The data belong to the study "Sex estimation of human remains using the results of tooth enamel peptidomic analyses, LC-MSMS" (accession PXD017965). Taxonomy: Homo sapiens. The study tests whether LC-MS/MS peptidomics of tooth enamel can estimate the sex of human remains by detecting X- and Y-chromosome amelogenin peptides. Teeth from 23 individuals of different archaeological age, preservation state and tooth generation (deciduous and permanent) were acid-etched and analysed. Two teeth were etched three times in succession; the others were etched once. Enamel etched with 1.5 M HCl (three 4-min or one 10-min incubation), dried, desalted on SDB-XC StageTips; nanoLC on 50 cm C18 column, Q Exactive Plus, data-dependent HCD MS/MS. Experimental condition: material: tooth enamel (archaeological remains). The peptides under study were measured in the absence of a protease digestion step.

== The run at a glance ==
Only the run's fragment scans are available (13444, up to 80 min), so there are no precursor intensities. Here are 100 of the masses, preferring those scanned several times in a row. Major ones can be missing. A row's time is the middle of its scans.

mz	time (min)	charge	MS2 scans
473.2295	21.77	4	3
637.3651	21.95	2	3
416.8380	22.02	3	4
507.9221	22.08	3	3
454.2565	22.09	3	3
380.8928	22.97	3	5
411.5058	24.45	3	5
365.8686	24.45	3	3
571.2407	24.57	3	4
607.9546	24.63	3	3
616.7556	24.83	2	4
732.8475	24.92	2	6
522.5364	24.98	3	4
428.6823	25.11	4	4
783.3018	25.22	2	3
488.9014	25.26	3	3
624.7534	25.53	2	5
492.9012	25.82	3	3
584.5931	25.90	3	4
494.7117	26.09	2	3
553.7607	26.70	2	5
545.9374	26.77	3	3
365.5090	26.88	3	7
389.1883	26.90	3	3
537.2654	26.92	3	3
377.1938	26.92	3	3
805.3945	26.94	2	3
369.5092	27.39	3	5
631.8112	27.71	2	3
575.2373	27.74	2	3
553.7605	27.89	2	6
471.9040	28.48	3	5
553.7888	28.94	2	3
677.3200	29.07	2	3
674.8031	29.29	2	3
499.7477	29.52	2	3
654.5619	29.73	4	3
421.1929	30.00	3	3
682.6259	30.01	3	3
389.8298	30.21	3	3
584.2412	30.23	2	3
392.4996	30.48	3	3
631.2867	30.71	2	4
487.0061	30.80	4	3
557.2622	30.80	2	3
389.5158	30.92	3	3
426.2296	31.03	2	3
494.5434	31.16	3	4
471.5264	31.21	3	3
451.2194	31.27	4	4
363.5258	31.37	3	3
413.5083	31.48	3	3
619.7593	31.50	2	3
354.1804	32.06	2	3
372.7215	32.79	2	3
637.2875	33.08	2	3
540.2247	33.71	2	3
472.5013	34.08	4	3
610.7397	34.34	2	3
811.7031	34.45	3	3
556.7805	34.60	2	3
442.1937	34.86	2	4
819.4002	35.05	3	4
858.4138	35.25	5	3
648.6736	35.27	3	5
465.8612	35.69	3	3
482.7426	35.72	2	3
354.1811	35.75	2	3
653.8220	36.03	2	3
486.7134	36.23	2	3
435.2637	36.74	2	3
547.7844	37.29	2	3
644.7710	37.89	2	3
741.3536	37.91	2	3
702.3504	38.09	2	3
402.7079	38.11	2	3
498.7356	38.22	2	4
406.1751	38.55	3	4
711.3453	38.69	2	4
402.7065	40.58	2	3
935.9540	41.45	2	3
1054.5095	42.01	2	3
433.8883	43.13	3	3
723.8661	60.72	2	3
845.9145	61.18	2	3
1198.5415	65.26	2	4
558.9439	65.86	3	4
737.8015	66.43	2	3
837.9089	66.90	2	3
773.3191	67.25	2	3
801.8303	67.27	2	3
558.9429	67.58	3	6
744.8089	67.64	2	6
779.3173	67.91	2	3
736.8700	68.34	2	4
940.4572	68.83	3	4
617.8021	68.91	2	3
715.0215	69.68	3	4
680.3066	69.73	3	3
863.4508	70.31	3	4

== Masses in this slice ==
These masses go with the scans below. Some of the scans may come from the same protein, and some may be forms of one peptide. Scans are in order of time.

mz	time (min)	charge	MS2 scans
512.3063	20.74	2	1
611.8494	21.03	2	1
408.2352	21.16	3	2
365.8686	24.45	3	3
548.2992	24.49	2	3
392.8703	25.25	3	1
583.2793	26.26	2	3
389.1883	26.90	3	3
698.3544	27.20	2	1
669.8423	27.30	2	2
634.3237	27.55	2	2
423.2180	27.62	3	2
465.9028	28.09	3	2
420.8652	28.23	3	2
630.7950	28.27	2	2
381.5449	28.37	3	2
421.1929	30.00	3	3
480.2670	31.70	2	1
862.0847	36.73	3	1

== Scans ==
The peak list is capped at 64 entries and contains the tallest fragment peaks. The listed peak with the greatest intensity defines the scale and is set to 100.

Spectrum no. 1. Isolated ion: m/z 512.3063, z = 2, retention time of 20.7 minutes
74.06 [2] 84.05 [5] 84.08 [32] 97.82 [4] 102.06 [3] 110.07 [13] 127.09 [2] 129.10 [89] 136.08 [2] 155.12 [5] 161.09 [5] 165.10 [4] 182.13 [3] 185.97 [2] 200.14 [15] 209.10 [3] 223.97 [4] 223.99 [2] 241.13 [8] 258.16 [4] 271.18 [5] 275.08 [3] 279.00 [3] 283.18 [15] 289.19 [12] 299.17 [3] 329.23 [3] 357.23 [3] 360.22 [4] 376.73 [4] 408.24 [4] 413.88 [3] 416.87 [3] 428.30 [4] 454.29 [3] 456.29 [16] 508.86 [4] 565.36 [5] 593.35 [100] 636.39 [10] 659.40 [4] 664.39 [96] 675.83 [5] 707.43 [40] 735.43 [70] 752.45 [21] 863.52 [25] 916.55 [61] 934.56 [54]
Proposed peptide: TRVVHAAKAA
Reliability: very high, 99%
From: Alpha-2-HS-glycoprotein (AHSG, P02765)
Peak labels: 74.06 -> a1; 84.08 -> immonium K-NH3; 110.07 -> immonium H; 161.09 -> y2; 200.14 -> AK internal; 209.10 -> HA internal; 241.13 -> b2-NH3; 258.16 -> b2; 271.18 -> y3-H2O; 289.19 -> y3; 329.23 -> a3; 357.23 -> b3; 360.22 -> y4; 408.24 -> HAAK internal; 428.30 -> a4; 456.29 -> b4; 565.36 -> a5; 593.35 -> b5; 636.39 -> a6; 664.39 -> b6; 707.43 -> a7; 735.43 -> b7; 863.52 -> b8; 916.55 -> b9-H2O; 934.56 -> b9

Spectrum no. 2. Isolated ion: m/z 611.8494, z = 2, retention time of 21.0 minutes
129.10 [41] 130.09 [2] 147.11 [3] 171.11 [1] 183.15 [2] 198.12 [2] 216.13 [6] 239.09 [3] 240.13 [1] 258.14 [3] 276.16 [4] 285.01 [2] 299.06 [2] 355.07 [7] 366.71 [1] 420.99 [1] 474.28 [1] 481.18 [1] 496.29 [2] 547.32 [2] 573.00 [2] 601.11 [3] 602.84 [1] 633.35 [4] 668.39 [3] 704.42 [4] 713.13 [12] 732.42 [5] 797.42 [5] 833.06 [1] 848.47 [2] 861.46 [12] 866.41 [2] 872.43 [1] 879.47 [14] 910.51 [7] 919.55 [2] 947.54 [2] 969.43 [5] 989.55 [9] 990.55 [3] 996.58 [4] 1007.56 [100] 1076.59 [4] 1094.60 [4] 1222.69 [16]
Proposed peptide: SKPLERHVEK
Reliability: very high, 99%
From: Dentin sialophosphoprotein (DSPP, Q9NZW4)
Peak labels: 129.10 -> y1-H2O; 130.09 -> y1-NH3; 147.11 -> y1; 198.12 -> b2-H2O; 216.13 -> b2; 258.14 -> y2-H2O; 276.16 -> y2; 474.28 -> b8(2+); 496.29 -> PLER internal; 602.84 -> precursor-H2O(2+); 633.35 -> PLERH internal; 668.39 -> y5; 732.42 -> PLERHV internal; 797.42 -> y6; 848.47 -> b7; 910.51 -> y7; 919.55 -> a8; 947.54 -> b8; 989.55 -> y8-H2O; 990.55 -> y8-NH3; 1007.56 -> y8; 1076.59 -> b9; 1222.69 -> precursor

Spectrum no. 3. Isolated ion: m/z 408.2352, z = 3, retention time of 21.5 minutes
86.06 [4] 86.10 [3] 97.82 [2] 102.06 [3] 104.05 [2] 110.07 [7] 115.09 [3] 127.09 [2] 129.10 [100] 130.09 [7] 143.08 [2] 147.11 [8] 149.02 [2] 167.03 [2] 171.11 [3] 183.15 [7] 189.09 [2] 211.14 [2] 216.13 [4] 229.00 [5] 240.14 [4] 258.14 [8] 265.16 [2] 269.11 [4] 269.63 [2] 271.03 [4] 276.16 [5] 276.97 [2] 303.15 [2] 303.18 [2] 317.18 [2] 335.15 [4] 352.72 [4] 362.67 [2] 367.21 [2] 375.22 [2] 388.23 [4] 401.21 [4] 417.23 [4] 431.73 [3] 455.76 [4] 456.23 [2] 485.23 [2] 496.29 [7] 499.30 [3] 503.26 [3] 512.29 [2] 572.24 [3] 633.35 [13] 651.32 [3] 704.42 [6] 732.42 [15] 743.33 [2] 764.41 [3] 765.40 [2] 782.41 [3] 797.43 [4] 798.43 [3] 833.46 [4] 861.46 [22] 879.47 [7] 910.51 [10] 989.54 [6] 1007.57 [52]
The same neutral mass as scan 2, in a different charge state and at about the same time. Recurring here: that scan's b2, y1, y2, y6, y7 and y8.
Proposed peptide: SKPLERHVEK
Reliability: very high, 99%
From: Dentin sialophosphoprotein (DSPP, Q9NZW4)
Peak labels: 86.10 -> immonium L/I; 102.06 -> immonium E; 110.07 -> immonium H; 129.10 -> y1-H2O; 130.09 -> y1-NH3; 147.11 -> y1; 216.13 -> b2; 258.14 -> y2-H2O; 276.16 -> y2; 375.22 -> y3; 455.76 -> y7(2+); 512.29 -> y4; 633.35 -> PLERH internal; 732.42 -> PLERHV internal; 797.43 -> y6; 910.51 -> y7; 989.54 -> y8-H2O; 1007.57 -> y8

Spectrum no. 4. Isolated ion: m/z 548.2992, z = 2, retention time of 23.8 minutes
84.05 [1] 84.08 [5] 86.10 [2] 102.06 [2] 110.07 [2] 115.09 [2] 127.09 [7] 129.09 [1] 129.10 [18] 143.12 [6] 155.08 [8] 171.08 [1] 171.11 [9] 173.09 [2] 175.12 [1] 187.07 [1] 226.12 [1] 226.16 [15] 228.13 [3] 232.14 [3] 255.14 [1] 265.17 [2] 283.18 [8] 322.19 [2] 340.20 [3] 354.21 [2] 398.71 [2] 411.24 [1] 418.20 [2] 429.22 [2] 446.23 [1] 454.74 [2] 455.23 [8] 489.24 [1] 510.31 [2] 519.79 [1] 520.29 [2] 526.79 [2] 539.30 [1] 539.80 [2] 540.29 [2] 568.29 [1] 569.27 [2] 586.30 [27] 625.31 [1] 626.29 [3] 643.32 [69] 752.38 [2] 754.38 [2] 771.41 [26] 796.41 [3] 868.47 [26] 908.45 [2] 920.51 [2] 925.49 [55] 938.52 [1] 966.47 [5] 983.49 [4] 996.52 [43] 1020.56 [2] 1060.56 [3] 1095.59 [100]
Proposed peptide: VAGPKGPAGERG
Reliability: very high, 99%
From: Collagen alpha-1(I) chain (COL1A1, P02452)
Peak labels: 143.12 -> a2; 155.08 -> GP internal; 171.11 -> b2; 187.07 -> GE internal; 226.16 -> PK internal; 228.13 -> b3; 232.14 -> y2; 283.18 -> GPK internal; 340.20 -> GPKG internal; 354.21 -> AGPK internal; 418.20 -> y4; 454.74 -> y10-NH3(2+); 489.24 -> y5; 510.31 -> b6; 539.30 -> precursor-H2O(2+); 568.29 -> y6-H2O; 569.27 -> y6-NH3; 586.30 -> y6; 625.31 -> y7-H2O; 626.29 -> y7-NH3; 643.32 -> y7; 754.38 -> y8-NH3; 771.41 -> y8; 868.47 -> y9; 925.49 -> y10; 996.52 -> y11; 1020.56 -> b11; 1095.59 -> precursor

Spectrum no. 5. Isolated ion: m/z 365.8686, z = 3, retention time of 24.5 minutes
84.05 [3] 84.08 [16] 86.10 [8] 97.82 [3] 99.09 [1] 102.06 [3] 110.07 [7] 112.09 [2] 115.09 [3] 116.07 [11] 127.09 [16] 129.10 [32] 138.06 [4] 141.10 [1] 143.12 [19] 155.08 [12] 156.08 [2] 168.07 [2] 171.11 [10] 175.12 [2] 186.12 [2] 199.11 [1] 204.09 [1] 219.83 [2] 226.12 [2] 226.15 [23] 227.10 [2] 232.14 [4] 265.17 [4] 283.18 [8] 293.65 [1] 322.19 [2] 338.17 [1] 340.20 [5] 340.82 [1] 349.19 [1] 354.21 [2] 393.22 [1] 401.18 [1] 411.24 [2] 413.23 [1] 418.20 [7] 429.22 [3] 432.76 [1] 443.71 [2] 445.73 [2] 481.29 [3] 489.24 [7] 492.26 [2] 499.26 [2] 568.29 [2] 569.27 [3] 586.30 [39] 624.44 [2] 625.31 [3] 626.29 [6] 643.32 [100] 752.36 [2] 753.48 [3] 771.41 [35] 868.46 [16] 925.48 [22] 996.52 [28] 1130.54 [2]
Same neutral mass as scan 4, in a different charge state. The peaks in common include scan 4's y4, y5, y6, y7, y8, y9, y10 and y11.
Proposed peptide: VAGPKGPAGERG
Reliability: very high, 99%
From: Collagen alpha-1(I) chain (COL1A1, P02452)
Peak labels: 84.05 -> immonium E-H2O; 84.08 -> immonium K-NH3; 102.06 -> immonium E; 112.09 -> immonium R-NH3; 127.09 -> GP-CO internal; 143.12 -> a2; 155.08 -> GP internal; 171.11 -> b2; 186.12 -> KG internal; 226.12 -> AGP internal; 226.15 -> PK internal; 232.14 -> y2; 283.18 -> GPK internal; 293.65 -> y6(2+); 340.20 -> GPKG internal; 354.21 -> AGPK internal; 401.18 -> y4-NH3; 418.20 -> y4; 489.24 -> y5; 568.29 -> y6-H2O; 569.27 -> y6-NH3; 586.30 -> y6; 625.31 -> y7-H2O; 626.29 -> y7-NH3; 643.32 -> y7; 771.41 -> y8; 868.46 -> y9; 925.48 -> y10; 996.52 -> y11

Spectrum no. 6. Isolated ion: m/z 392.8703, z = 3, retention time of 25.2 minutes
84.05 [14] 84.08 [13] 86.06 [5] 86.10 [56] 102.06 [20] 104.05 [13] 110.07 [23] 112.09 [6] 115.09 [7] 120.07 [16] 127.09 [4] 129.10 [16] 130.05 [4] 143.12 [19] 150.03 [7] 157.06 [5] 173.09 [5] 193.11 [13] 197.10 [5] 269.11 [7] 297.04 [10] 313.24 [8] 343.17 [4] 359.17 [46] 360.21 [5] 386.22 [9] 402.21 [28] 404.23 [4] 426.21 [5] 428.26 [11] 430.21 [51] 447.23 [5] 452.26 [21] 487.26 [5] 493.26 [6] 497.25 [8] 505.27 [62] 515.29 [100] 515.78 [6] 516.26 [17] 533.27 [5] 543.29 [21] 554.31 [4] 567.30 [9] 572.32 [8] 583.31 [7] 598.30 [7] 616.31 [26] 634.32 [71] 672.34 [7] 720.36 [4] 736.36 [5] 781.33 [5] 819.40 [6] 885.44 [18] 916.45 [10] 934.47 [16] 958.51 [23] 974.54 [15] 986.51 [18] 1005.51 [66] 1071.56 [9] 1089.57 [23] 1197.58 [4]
Proposed peptide: SDRAIEGRTAT
Reliability: very high, 99%
From: Prothrombin (F2, P00734)
Peak labels: 84.05 -> immonium E-H2O; 86.10 -> immonium L/I; 102.06 -> y1-H2O; 112.09 -> immonium R-NH3; 120.07 -> y1; 173.09 -> y2-H2O; 343.17 -> DRA internal; 359.17 -> b3; 386.22 -> GRTA internal; 402.21 -> a4; 430.21 -> b4; 487.26 -> y5-H2O; 505.27 -> y5; 543.29 -> b5; 616.31 -> y6-H2O; 634.32 -> y6; 672.34 -> b6; 958.51 -> a9; 974.54 -> y9; 986.51 -> b9; 1071.56 -> y10-H2O; 1089.57 -> y10

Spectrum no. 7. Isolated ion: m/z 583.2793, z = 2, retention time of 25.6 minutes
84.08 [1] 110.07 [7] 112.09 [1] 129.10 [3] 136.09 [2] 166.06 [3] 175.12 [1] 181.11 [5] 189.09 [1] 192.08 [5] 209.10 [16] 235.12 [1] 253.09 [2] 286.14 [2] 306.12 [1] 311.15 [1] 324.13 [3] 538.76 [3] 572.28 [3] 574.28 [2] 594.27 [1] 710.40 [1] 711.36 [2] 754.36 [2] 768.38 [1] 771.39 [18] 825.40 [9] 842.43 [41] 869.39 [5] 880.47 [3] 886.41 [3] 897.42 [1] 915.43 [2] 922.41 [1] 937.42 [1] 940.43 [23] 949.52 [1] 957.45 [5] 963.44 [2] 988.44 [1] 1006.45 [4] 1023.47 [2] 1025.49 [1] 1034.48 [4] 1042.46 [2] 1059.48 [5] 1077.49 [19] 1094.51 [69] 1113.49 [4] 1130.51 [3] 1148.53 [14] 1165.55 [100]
Proposed peptide: AHDGGRYYRA
Reliability: very high, 99%
From: Collagen alpha-1(I) chain (COL1A1, P02452)
Peak labels: 110.07 -> immonium H; 112.09 -> immonium R-NH3; 181.11 -> a2; 209.10 -> b2; 253.09 -> HD internal; 306.12 -> b3-H2O; 324.13 -> b3; 538.76 -> b9(2+); 572.28 -> y4; 574.28 -> precursor-H2O(2+); 594.27 -> b6; 711.36 -> y5-NH3; 768.38 -> y6-NH3; 825.40 -> y7-NH3; 842.43 -> y7; 940.43 -> y8-NH3; 957.45 -> y8; 1059.48 -> b9-NH3; 1077.49 -> y9-NH3; 1094.51 -> y9; 1165.55 -> precursor

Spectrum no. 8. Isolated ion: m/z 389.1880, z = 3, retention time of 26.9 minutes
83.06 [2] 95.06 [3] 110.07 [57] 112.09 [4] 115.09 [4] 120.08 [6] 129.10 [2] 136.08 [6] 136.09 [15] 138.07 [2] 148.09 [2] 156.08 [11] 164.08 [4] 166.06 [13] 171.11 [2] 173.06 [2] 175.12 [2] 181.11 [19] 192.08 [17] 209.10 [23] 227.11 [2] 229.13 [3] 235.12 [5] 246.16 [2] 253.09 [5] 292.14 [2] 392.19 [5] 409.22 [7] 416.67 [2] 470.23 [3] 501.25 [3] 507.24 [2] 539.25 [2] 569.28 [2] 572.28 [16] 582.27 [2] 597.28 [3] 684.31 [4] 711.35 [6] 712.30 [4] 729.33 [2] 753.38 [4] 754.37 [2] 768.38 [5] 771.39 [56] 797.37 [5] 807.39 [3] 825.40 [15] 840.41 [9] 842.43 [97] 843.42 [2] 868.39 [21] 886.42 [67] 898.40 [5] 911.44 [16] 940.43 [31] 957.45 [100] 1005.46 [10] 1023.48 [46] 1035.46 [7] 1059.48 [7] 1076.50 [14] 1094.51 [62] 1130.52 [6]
The same neutral mass as scan 7, at another charge. The peaks in common include scan 7's b2, y4, y7, y8 and y9.
Proposed peptide: AHDGGRYYRA
Reliability: very high, 99%
From: Collagen alpha-1(I) chain (COL1A1, P02452)
Peak labels: 110.07 -> immonium H; 112.09 -> immonium R-NH3; 136.08 -> immonium Y; 173.06 -> DG internal; 181.11 -> a2; 209.10 -> b2; 229.13 -> y2-NH3; 246.16 -> y2; 253.09 -> HD internal; 392.19 -> y3-NH3; 409.22 -> y3; 470.23 -> y8-H2O(2+); 539.25 -> y9-NH3(2+); 572.28 -> y4; 711.35 -> y5-NH3; 768.38 -> y6-NH3; 825.40 -> y7-NH3; 842.43 -> y7; 940.43 -> y8-NH3; 957.45 -> y8; 1059.48 -> b9-NH3; 1076.50 -> b9; 1094.51 -> y9

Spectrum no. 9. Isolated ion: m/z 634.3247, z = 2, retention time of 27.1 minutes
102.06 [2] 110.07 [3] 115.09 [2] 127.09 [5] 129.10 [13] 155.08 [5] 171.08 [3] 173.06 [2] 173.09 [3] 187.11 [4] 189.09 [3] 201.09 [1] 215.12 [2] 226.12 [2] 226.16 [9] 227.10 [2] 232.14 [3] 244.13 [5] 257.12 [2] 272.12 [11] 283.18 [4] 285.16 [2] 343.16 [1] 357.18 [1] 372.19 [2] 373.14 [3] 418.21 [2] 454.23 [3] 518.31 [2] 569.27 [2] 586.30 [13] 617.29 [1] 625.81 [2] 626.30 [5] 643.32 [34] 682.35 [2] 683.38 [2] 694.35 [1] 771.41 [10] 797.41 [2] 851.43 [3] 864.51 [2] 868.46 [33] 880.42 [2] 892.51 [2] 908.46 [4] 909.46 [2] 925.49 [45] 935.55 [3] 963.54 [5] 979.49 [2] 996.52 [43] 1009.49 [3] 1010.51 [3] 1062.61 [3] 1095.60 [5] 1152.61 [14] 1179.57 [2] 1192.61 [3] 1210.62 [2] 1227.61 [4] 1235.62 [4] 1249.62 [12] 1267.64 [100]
Compared with scan 5, the neutral mass is about 172.05 Da heavier. Shared peaks include scan 5's y2, y4, y6, y7, y8, y9, y10 and y11. Shifted by that mass: scan 5's b2 to 343.16 (b4 here).
Proposed peptide: DGVAGPKGPAGERG
Reliability: very high, 99%
From: Collagen alpha-1(I) chain (COL1A1, P02452)
Peak labels: 102.06 -> immonium E; 127.09 -> GP-CO internal; 155.08 -> GP internal; 173.06 -> b2; 215.12 -> y2-NH3; 226.12 -> AGP internal; 226.16 -> PK internal; 232.14 -> y2; 244.13 -> a3; 272.12 -> b3; 283.18 -> GPK internal; 285.16 -> GVAG internal; 343.16 -> b4; 418.21 -> y4; 454.23 -> b11(2+); 569.27 -> y6-NH3; 586.30 -> y6; 625.81 -> precursor-NH3(2+); 643.32 -> y7; 682.35 -> b8; 771.41 -> y8; 851.43 -> y9-NH3; 868.46 -> y9; 908.46 -> y10-NH3; 925.49 -> y10; 979.49 -> y11-NH3; 996.52 -> y11; 1095.60 -> y12; 1152.61 -> y13; 1192.61 -> b13; 1267.64 -> precursor

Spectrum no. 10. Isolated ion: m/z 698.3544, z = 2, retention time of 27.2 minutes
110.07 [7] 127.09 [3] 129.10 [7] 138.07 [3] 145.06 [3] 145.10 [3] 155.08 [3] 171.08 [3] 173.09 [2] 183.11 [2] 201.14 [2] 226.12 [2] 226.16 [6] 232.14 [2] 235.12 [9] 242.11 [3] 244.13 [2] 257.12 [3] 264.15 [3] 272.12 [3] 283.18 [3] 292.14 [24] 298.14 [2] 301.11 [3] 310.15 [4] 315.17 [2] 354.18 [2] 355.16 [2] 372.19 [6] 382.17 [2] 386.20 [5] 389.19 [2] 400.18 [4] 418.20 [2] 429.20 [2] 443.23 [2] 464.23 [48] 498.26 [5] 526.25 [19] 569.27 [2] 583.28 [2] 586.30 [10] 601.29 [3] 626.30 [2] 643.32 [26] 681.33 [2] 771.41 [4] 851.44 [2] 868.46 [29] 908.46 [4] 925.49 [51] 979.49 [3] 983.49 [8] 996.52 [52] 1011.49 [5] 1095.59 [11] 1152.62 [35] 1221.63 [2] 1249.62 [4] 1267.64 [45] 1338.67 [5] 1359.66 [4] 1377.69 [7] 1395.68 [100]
Compared with scan 9, the neutral mass is about 128.06 Da heavier. Recurring here: scan 9's y4, y6, y7, y8, y9, y10, y11 and y12. Shifted by that mass: scan 9's b2 to 301.11 (b4 here), b3 to 400.18 (b5 here).
Proposed peptide: GADGVAGPKGPAGERG
Reliability: very high, 99%
From: Collagen alpha-1(I) chain (COL1A1, P02452)
Peak labels: 127.09 -> GP-CO internal; 155.08 -> GP internal; 226.12 -> AGP internal; 226.16 -> PK internal; 232.14 -> y2; 272.12 -> DGV internal; 283.18 -> GPK internal; 301.11 -> b4; 355.16 -> PAGE internal; 372.19 -> a5; 382.17 -> b5-H2O; 400.18 -> b5; 418.20 -> y4; 569.27 -> y6-NH3; 586.30 -> y6; 643.32 -> y7; 771.41 -> y8; 851.44 -> y9-NH3; 868.46 -> y9; 908.46 -> y10-NH3; 925.49 -> y10; 979.49 -> y11-NH3; 996.52 -> y11; 1095.59 -> y12; 1267.64 -> y14; 1338.67 -> y15

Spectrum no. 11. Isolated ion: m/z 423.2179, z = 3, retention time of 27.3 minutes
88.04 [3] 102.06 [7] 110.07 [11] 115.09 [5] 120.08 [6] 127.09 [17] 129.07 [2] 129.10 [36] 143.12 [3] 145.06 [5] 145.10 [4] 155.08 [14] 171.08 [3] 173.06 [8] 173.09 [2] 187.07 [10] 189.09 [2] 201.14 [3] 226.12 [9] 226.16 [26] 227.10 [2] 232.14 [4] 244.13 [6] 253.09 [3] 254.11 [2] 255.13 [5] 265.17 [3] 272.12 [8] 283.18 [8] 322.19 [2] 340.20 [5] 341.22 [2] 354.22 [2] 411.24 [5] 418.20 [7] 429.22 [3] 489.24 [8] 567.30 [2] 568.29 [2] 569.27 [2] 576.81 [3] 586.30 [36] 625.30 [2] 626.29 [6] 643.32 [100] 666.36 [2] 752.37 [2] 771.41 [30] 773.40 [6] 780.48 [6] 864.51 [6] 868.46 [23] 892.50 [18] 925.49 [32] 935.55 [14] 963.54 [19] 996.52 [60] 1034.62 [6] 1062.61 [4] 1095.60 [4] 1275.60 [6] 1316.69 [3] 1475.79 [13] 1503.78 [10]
The same neutral mass as scan 9, in a different charge state and at about the same time. Shared peaks include scan 9's y4, y6, y7, y8, y9, y10, y11 and y12.
Proposed peptide: DGVAGPKGPAGERG
Reliability: very high, 99%
From: Collagen alpha-1(I) chain (COL1A1, P02452)
Peak labels: 88.04 -> a1; 102.06 -> immonium E; 127.09 -> GP-CO internal; 129.07 -> AG internal; 145.06 -> a2; 155.08 -> GP internal; 173.06 -> b2; 187.07 -> GE internal; 226.12 -> AGP internal; 226.16 -> PK internal; 232.14 -> y2; 244.13 -> a3; 254.11 -> b3-H2O; 272.12 -> b3; 283.18 -> GPK internal; 340.20 -> GPKG internal; 354.22 -> AGPK internal; 418.20 -> y4; 489.24 -> y5; 568.29 -> y6-H2O; 569.27 -> y6-NH3; 576.81 -> y13(2+); 586.30 -> y6; 625.30 -> y7-H2O; 626.29 -> y7-NH3; 643.32 -> y7; 771.41 -> y8; 868.46 -> y9; 925.49 -> y10; 996.52 -> y11; 1095.60 -> y12

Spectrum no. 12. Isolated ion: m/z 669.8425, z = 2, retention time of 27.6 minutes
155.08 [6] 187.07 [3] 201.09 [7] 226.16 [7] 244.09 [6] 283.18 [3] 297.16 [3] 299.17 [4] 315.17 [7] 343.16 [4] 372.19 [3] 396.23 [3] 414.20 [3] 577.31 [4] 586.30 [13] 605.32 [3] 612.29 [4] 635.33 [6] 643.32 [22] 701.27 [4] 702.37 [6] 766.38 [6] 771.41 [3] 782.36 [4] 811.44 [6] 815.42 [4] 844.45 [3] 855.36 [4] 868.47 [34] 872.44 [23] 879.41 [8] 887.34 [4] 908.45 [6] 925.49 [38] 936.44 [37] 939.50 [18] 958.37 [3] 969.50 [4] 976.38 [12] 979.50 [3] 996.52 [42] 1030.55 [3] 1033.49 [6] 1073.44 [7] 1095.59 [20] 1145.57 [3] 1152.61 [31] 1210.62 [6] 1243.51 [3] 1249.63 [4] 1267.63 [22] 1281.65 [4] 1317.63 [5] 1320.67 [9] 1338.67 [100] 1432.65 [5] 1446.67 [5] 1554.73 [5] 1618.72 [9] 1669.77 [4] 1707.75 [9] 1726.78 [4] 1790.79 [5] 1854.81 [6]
Against scan 10, this peptide measures about 57.02 Da lighter. Shared peaks include that scan's y7, y8, y9, y10, y11, y12 and y14. Moved by the same mass: that scan's b4 to 244.09 (b3 here), b5 to 343.16 (b4 here).
Proposed peptide: ADGVAGPKGPAGERG
Reliability: very high, 99%
From: Collagen alpha-1(I) chain (COL1A1, P02452)
Peak labels: 187.07 -> b2; 244.09 -> b3; 283.18 -> GPK internal; 315.17 -> a4; 343.16 -> b4; 414.20 -> b5; 643.32 -> y7; 771.41 -> y8; 868.47 -> y9; 925.49 -> y10; 979.50 -> y11-NH3; 996.52 -> y11; 1095.59 -> y12; 1152.61 -> y13; 1249.63 -> y14-H2O; 1267.63 -> y14; 1338.67 -> precursor

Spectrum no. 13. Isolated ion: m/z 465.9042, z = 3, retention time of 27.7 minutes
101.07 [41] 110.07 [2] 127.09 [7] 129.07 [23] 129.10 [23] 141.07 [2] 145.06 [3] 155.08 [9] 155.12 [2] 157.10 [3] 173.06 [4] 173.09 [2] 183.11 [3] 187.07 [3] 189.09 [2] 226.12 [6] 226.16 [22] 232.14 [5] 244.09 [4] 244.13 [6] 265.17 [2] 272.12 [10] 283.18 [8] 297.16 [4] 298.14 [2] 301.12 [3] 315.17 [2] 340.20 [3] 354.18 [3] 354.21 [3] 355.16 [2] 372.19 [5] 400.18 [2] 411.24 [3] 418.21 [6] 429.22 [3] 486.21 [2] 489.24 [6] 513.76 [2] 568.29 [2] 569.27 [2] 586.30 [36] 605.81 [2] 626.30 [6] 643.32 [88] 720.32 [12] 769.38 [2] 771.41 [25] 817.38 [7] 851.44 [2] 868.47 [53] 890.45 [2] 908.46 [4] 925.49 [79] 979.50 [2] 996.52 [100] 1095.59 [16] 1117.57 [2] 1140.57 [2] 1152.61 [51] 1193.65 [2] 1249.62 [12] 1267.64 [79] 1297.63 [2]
The same neutral mass as scan 10, at another charge. The peaks in common include that scan's y6, y7, y8, y9, y10, y11, y12 and y14.
Proposed peptide: GADGVAGPKGPAGERG
Reliability: very high, 99%
From: Collagen alpha-1(I) chain (COL1A1, P02452)
Peak labels: 101.07 -> a2; 127.09 -> GP-CO internal; 129.07 -> b2; 129.10 -> GV-CO internal; 145.06 -> DG-CO internal; 155.08 -> GP internal; 157.10 -> GV internal; 173.06 -> DG internal; 187.07 -> AD internal; 226.12 -> AGP internal; 226.16 -> PK internal; 232.14 -> y2; 244.09 -> b3; 272.12 -> DGV internal; 283.18 -> GPK internal; 301.12 -> b4; 340.20 -> GPKG internal; 354.21 -> AGPK internal; 355.16 -> PAGE internal; 372.19 -> a5; 400.18 -> b5; 418.21 -> y4; 489.24 -> y5; 586.30 -> y6; 643.32 -> y7; 771.41 -> y8; 851.44 -> y9-NH3; 868.47 -> y9; 908.46 -> y10-NH3; 925.49 -> y10; 979.50 -> y11-NH3; 996.52 -> y11; 1095.59 -> y12; 1152.61 -> y13; 1249.62 -> y14-H2O; 1267.64 -> y14

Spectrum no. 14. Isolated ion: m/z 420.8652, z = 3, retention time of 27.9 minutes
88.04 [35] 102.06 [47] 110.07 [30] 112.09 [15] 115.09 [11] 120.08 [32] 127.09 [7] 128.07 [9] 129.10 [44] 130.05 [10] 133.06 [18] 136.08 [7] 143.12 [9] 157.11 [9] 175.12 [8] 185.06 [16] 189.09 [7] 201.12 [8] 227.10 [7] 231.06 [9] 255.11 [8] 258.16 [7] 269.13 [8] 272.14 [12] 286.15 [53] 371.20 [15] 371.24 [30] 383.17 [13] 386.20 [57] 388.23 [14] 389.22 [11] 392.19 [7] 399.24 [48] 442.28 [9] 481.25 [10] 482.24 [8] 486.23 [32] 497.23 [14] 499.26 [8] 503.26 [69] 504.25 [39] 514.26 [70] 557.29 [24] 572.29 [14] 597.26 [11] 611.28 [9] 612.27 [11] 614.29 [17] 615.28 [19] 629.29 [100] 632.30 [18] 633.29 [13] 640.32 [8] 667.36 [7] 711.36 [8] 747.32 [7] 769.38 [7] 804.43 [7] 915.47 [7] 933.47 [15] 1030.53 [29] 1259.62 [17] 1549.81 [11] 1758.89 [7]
Proposed peptide: RELDNEDRVD
Reliability: very high, 99%
From: Dentin matrix acidic phosphoprotein 1 (DMP1, Q13316)
Peak labels: 88.04 -> immonium D; 102.06 -> immonium E; 112.09 -> immonium R-NH3; 258.16 -> a2; 269.13 -> b2-NH3; 286.15 -> b2; 371.20 -> y3-H2O; 371.24 -> a3; 389.22 -> y3; 399.24 -> b3; 486.23 -> y4-H2O; 497.23 -> b4-NH3; 504.25 -> y4; 514.26 -> b4; 611.28 -> b5-NH3; 615.28 -> y5-H2O; 633.29 -> y5; 747.32 -> y6

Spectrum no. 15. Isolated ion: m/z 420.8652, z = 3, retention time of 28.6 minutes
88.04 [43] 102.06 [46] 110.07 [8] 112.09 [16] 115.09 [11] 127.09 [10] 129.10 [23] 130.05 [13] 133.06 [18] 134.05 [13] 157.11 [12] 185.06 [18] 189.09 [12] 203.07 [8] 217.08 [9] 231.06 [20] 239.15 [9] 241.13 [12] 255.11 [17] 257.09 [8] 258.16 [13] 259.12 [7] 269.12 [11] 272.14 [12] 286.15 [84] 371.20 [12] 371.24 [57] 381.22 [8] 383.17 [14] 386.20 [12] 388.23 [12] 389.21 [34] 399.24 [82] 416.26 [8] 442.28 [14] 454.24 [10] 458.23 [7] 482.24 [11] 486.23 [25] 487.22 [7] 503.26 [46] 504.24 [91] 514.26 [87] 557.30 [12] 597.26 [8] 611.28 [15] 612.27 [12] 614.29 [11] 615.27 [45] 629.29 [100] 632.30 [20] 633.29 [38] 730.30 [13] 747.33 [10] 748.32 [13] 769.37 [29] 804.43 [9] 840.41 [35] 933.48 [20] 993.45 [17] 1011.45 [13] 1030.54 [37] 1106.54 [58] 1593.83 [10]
Same precursor as scan 14. Recurring here: that scan's b2, b3, b4, y3, y4, y5 and y6.
Proposed peptide: RELDNEDRVD
Reliability: very high, 99%
From: Dentin matrix acidic phosphoprotein 1 (DMP1, Q13316)
Peak labels: 88.04 -> immonium D; 102.06 -> immonium E; 112.09 -> immonium R-NH3; 134.05 -> y1; 258.16 -> a2; 269.12 -> b2-NH3; 272.14 -> DR internal; 286.15 -> b2; 371.20 -> y3-H2O; 371.24 -> a3; 381.22 -> b3-H2O; 389.21 -> y3; 399.24 -> b3; 486.23 -> y4-H2O; 504.24 -> y4; 514.26 -> b4; 611.28 -> b5-NH3; 615.27 -> y5-H2O; 633.29 -> y5; 730.30 -> y6-NH3; 747.33 -> y6; 1011.45 -> b8-NH3

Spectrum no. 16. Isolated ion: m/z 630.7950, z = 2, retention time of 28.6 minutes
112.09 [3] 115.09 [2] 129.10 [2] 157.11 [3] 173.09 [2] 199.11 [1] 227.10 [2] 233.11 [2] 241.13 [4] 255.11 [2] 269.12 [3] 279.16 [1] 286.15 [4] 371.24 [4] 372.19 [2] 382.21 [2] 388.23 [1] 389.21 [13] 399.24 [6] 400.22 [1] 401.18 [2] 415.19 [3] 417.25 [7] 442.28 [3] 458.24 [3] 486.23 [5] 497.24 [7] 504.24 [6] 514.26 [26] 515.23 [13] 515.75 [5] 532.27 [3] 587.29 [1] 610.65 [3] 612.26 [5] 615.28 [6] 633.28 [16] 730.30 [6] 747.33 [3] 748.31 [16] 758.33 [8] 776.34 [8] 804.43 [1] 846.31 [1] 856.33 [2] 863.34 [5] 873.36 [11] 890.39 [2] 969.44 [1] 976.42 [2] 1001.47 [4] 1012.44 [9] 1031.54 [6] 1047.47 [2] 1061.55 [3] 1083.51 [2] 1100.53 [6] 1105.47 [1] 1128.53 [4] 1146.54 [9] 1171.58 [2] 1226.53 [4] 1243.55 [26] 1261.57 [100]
The same neutral mass as scan 14, at another charge. Recurring here: scan 14's b2, b3, b4, y3, y4, y5 and y6.
Proposed peptide: RELDNEDRVD
Reliability: very high, 99%
From: Dentin matrix acidic phosphoprotein 1 (DMP1, Q13316)
Peak labels: 112.09 -> immonium R-NH3; 233.11 -> y2; 269.12 -> b2-NH3; 286.15 -> b2; 371.24 -> a3; 372.19 -> y3-NH3; 382.21 -> b3-NH3; 389.21 -> y3; 399.24 -> b3; 401.18 -> EDR internal; 486.23 -> y4-H2O; 497.24 -> b4-NH3; 504.24 -> y4; 514.26 -> b4; 615.28 -> y5-H2O; 633.28 -> y5; 730.30 -> y6-NH3; 747.33 -> y6

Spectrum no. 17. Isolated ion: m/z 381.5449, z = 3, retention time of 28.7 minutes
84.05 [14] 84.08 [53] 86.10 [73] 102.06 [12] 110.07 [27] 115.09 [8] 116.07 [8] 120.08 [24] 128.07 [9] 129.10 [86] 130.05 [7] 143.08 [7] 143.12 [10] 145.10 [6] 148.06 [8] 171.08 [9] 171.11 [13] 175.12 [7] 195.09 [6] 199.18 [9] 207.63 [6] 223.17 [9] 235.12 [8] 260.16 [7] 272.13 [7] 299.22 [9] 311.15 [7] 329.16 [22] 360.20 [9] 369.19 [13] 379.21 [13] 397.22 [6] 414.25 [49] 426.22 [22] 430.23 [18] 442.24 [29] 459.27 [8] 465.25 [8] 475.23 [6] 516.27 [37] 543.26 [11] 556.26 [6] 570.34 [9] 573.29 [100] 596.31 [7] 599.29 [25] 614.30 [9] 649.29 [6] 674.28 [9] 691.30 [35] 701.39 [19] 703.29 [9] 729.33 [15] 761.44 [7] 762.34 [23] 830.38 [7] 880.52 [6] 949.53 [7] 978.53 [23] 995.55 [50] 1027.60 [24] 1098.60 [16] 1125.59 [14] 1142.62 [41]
Proposed peptide: DRGIKGHRGF
Reliability: very high, 99%
From: Collagen alpha-1(I) chain (COL1A1, P02452)
Peak labels: 84.08 -> immonium K-NH3; 86.10 -> immonium L/I; 110.07 -> immonium H; 120.08 -> immonium F; 272.13 -> b2; 311.15 -> b3-H2O; 329.16 -> b3; 379.21 -> y3; 414.25 -> a4; 442.24 -> b4; 516.27 -> y4; 556.26 -> y5-NH3; 570.34 -> b5; 573.29 -> y5; 701.39 -> y6; 1027.60 -> y9; 1142.62 -> precursor

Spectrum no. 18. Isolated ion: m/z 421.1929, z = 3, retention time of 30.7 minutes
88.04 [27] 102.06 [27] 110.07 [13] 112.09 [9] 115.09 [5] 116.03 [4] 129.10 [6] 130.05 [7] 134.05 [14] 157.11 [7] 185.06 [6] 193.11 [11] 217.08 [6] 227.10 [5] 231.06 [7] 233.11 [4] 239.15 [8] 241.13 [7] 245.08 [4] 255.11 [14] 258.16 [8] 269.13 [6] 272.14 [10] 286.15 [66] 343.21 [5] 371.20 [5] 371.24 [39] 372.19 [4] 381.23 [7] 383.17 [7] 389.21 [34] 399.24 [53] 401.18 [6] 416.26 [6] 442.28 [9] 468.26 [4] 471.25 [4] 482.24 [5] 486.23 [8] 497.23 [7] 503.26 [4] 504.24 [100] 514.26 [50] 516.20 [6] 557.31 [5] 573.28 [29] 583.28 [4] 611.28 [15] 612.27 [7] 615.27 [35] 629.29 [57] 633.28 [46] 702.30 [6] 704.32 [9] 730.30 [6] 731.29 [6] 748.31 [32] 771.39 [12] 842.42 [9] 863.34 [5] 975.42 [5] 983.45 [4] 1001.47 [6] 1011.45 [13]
Proposed peptide: RELDDDERDV
Reliability: low, 60%
Other possibilities: RELDDEDRDV - very low, 35%
The order of two neighbouring residues is in doubt.
From: Piezo-type mechanosensitive ion channel component 1 (PIEZO1, Q92508), if the peptide is right
Peak labels for the first candidate: 88.04 -> immonium D; 102.06 -> immonium E; 112.09 -> immonium R-NH3; 217.08 -> DE-CO internal; 231.06 -> DD internal; 233.11 -> y2; 245.08 -> DE internal; 258.16 -> a2; 269.13 -> b2-NH3; 272.14 -> RD internal; 286.15 -> b2; 371.20 -> y3-H2O; 371.24 -> a3; 372.19 -> y3-NH3; 381.23 -> b3-H2O; 383.17 -> DER-H2O internal; 389.21 -> y3; 399.24 -> b3; 401.18 -> DER internal; 514.26 -> b4; 611.28 -> b5-H2O; 615.27 -> y5-H2O; 629.29 -> b5; 633.28 -> y5; 730.30 -> y6-H2O; 731.29 -> y6-NH3; 748.31 -> y6; 863.34 -> y7; 1011.45 -> b8-H2O

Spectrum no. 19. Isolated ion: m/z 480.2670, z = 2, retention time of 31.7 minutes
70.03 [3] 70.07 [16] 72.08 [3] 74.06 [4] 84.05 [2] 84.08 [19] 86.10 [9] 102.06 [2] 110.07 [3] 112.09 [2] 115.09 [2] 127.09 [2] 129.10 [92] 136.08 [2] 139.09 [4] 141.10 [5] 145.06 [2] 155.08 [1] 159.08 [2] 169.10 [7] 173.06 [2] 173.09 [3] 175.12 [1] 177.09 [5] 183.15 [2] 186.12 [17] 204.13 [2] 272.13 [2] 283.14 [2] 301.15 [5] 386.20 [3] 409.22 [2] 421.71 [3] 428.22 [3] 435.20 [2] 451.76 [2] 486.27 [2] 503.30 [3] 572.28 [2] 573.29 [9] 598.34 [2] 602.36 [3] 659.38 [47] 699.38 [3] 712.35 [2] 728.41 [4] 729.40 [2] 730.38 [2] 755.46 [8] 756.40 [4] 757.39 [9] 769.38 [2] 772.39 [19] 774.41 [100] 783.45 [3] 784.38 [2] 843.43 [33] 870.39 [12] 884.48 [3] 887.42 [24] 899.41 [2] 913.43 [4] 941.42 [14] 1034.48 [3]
Proposed peptide: GKDGVRGLTG
Reliability: very high, 99%
From: Collagen alpha-1(I) chain (COL1A1, P02452)
Peak labels: 72.08 -> immonium V; 74.06 -> immonium T; 84.08 -> immonium K-NH3; 86.10 -> immonium L/I; 112.09 -> immonium R-NH3; 145.06 -> DG-CO internal; 159.08 -> y2-H2O; 169.10 -> b2-NH3; 173.06 -> DG internal; 177.09 -> y2; 186.12 -> b2; 272.13 -> DGV internal; 283.14 -> b3-H2O; 301.15 -> b3; 428.22 -> DGVR internal; 451.76 -> y9(2+); 486.27 -> y5-NH3; 503.30 -> y5; 602.36 -> y6; 659.38 -> y7; 756.40 -> y8-H2O; 757.39 -> y8-NH3; 774.41 -> y8; 783.45 -> b8

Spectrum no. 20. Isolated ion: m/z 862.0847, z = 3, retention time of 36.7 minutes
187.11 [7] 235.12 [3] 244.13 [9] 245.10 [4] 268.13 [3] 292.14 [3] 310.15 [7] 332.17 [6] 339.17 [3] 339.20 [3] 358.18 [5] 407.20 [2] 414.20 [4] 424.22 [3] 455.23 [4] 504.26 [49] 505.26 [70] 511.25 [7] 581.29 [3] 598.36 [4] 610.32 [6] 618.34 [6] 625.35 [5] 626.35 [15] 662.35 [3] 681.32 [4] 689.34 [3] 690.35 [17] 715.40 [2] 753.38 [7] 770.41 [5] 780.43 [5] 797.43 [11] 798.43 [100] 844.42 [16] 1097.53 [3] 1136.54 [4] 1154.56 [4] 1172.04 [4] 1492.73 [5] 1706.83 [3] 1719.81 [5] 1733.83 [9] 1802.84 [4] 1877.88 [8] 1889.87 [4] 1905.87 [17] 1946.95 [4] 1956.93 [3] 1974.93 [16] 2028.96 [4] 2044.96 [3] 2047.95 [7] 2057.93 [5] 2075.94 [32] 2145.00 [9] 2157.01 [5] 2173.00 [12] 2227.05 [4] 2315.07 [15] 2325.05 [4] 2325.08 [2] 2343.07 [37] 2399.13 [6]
Proposed peptide: no peptide assigned

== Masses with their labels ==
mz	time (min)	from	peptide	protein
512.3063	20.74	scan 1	TRVVHAAKAA	AHSG
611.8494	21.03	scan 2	SKPLERHVEK	DSPP
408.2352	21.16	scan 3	SKPLERHVEK	DSPP
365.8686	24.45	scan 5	VAGPKGPAGERG	COL1A1
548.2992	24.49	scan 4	VAGPKGPAGERG	COL1A1
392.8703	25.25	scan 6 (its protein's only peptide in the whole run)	SDRAIEGRTAT	F2 (rests on one peptide)
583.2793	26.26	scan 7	AHDGGRYYRA	COL1A1
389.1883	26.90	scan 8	AHDGGRYYRA	COL1A1
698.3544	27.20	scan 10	GADGVAGPKGPAGERG	COL1A1
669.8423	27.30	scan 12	ADGVAGPKGPAGERG	COL1A1
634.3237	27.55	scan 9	DGVAGPKGPAGERG	COL1A1
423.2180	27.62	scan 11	DGVAGPKGPAGERG	COL1A1
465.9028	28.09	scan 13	GADGVAGPKGPAGERG	COL1A1
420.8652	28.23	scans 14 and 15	RELDNEDRVD	DMP1
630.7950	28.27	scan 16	RELDNEDRVD	DMP1
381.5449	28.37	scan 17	DRGIKGHRGF	COL1A1
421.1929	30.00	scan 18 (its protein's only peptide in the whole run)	RELDDDERDV (uncertain)	PIEZO1, if the peptide is right (rests on one peptide)
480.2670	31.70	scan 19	GKDGVRGLTG	COL1A1
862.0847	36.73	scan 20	unlabelled	-

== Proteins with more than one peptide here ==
- Scans 4, 5, 7, 8, 9, 10, 11, 12, 13, 17 and 19: 7 peptides of Collagen alpha-1(I) chain (COL1A1, P02452). These scans cover residues 497-512, 758-767, 1104-1113 and 1209-1218 of its 1464 residues.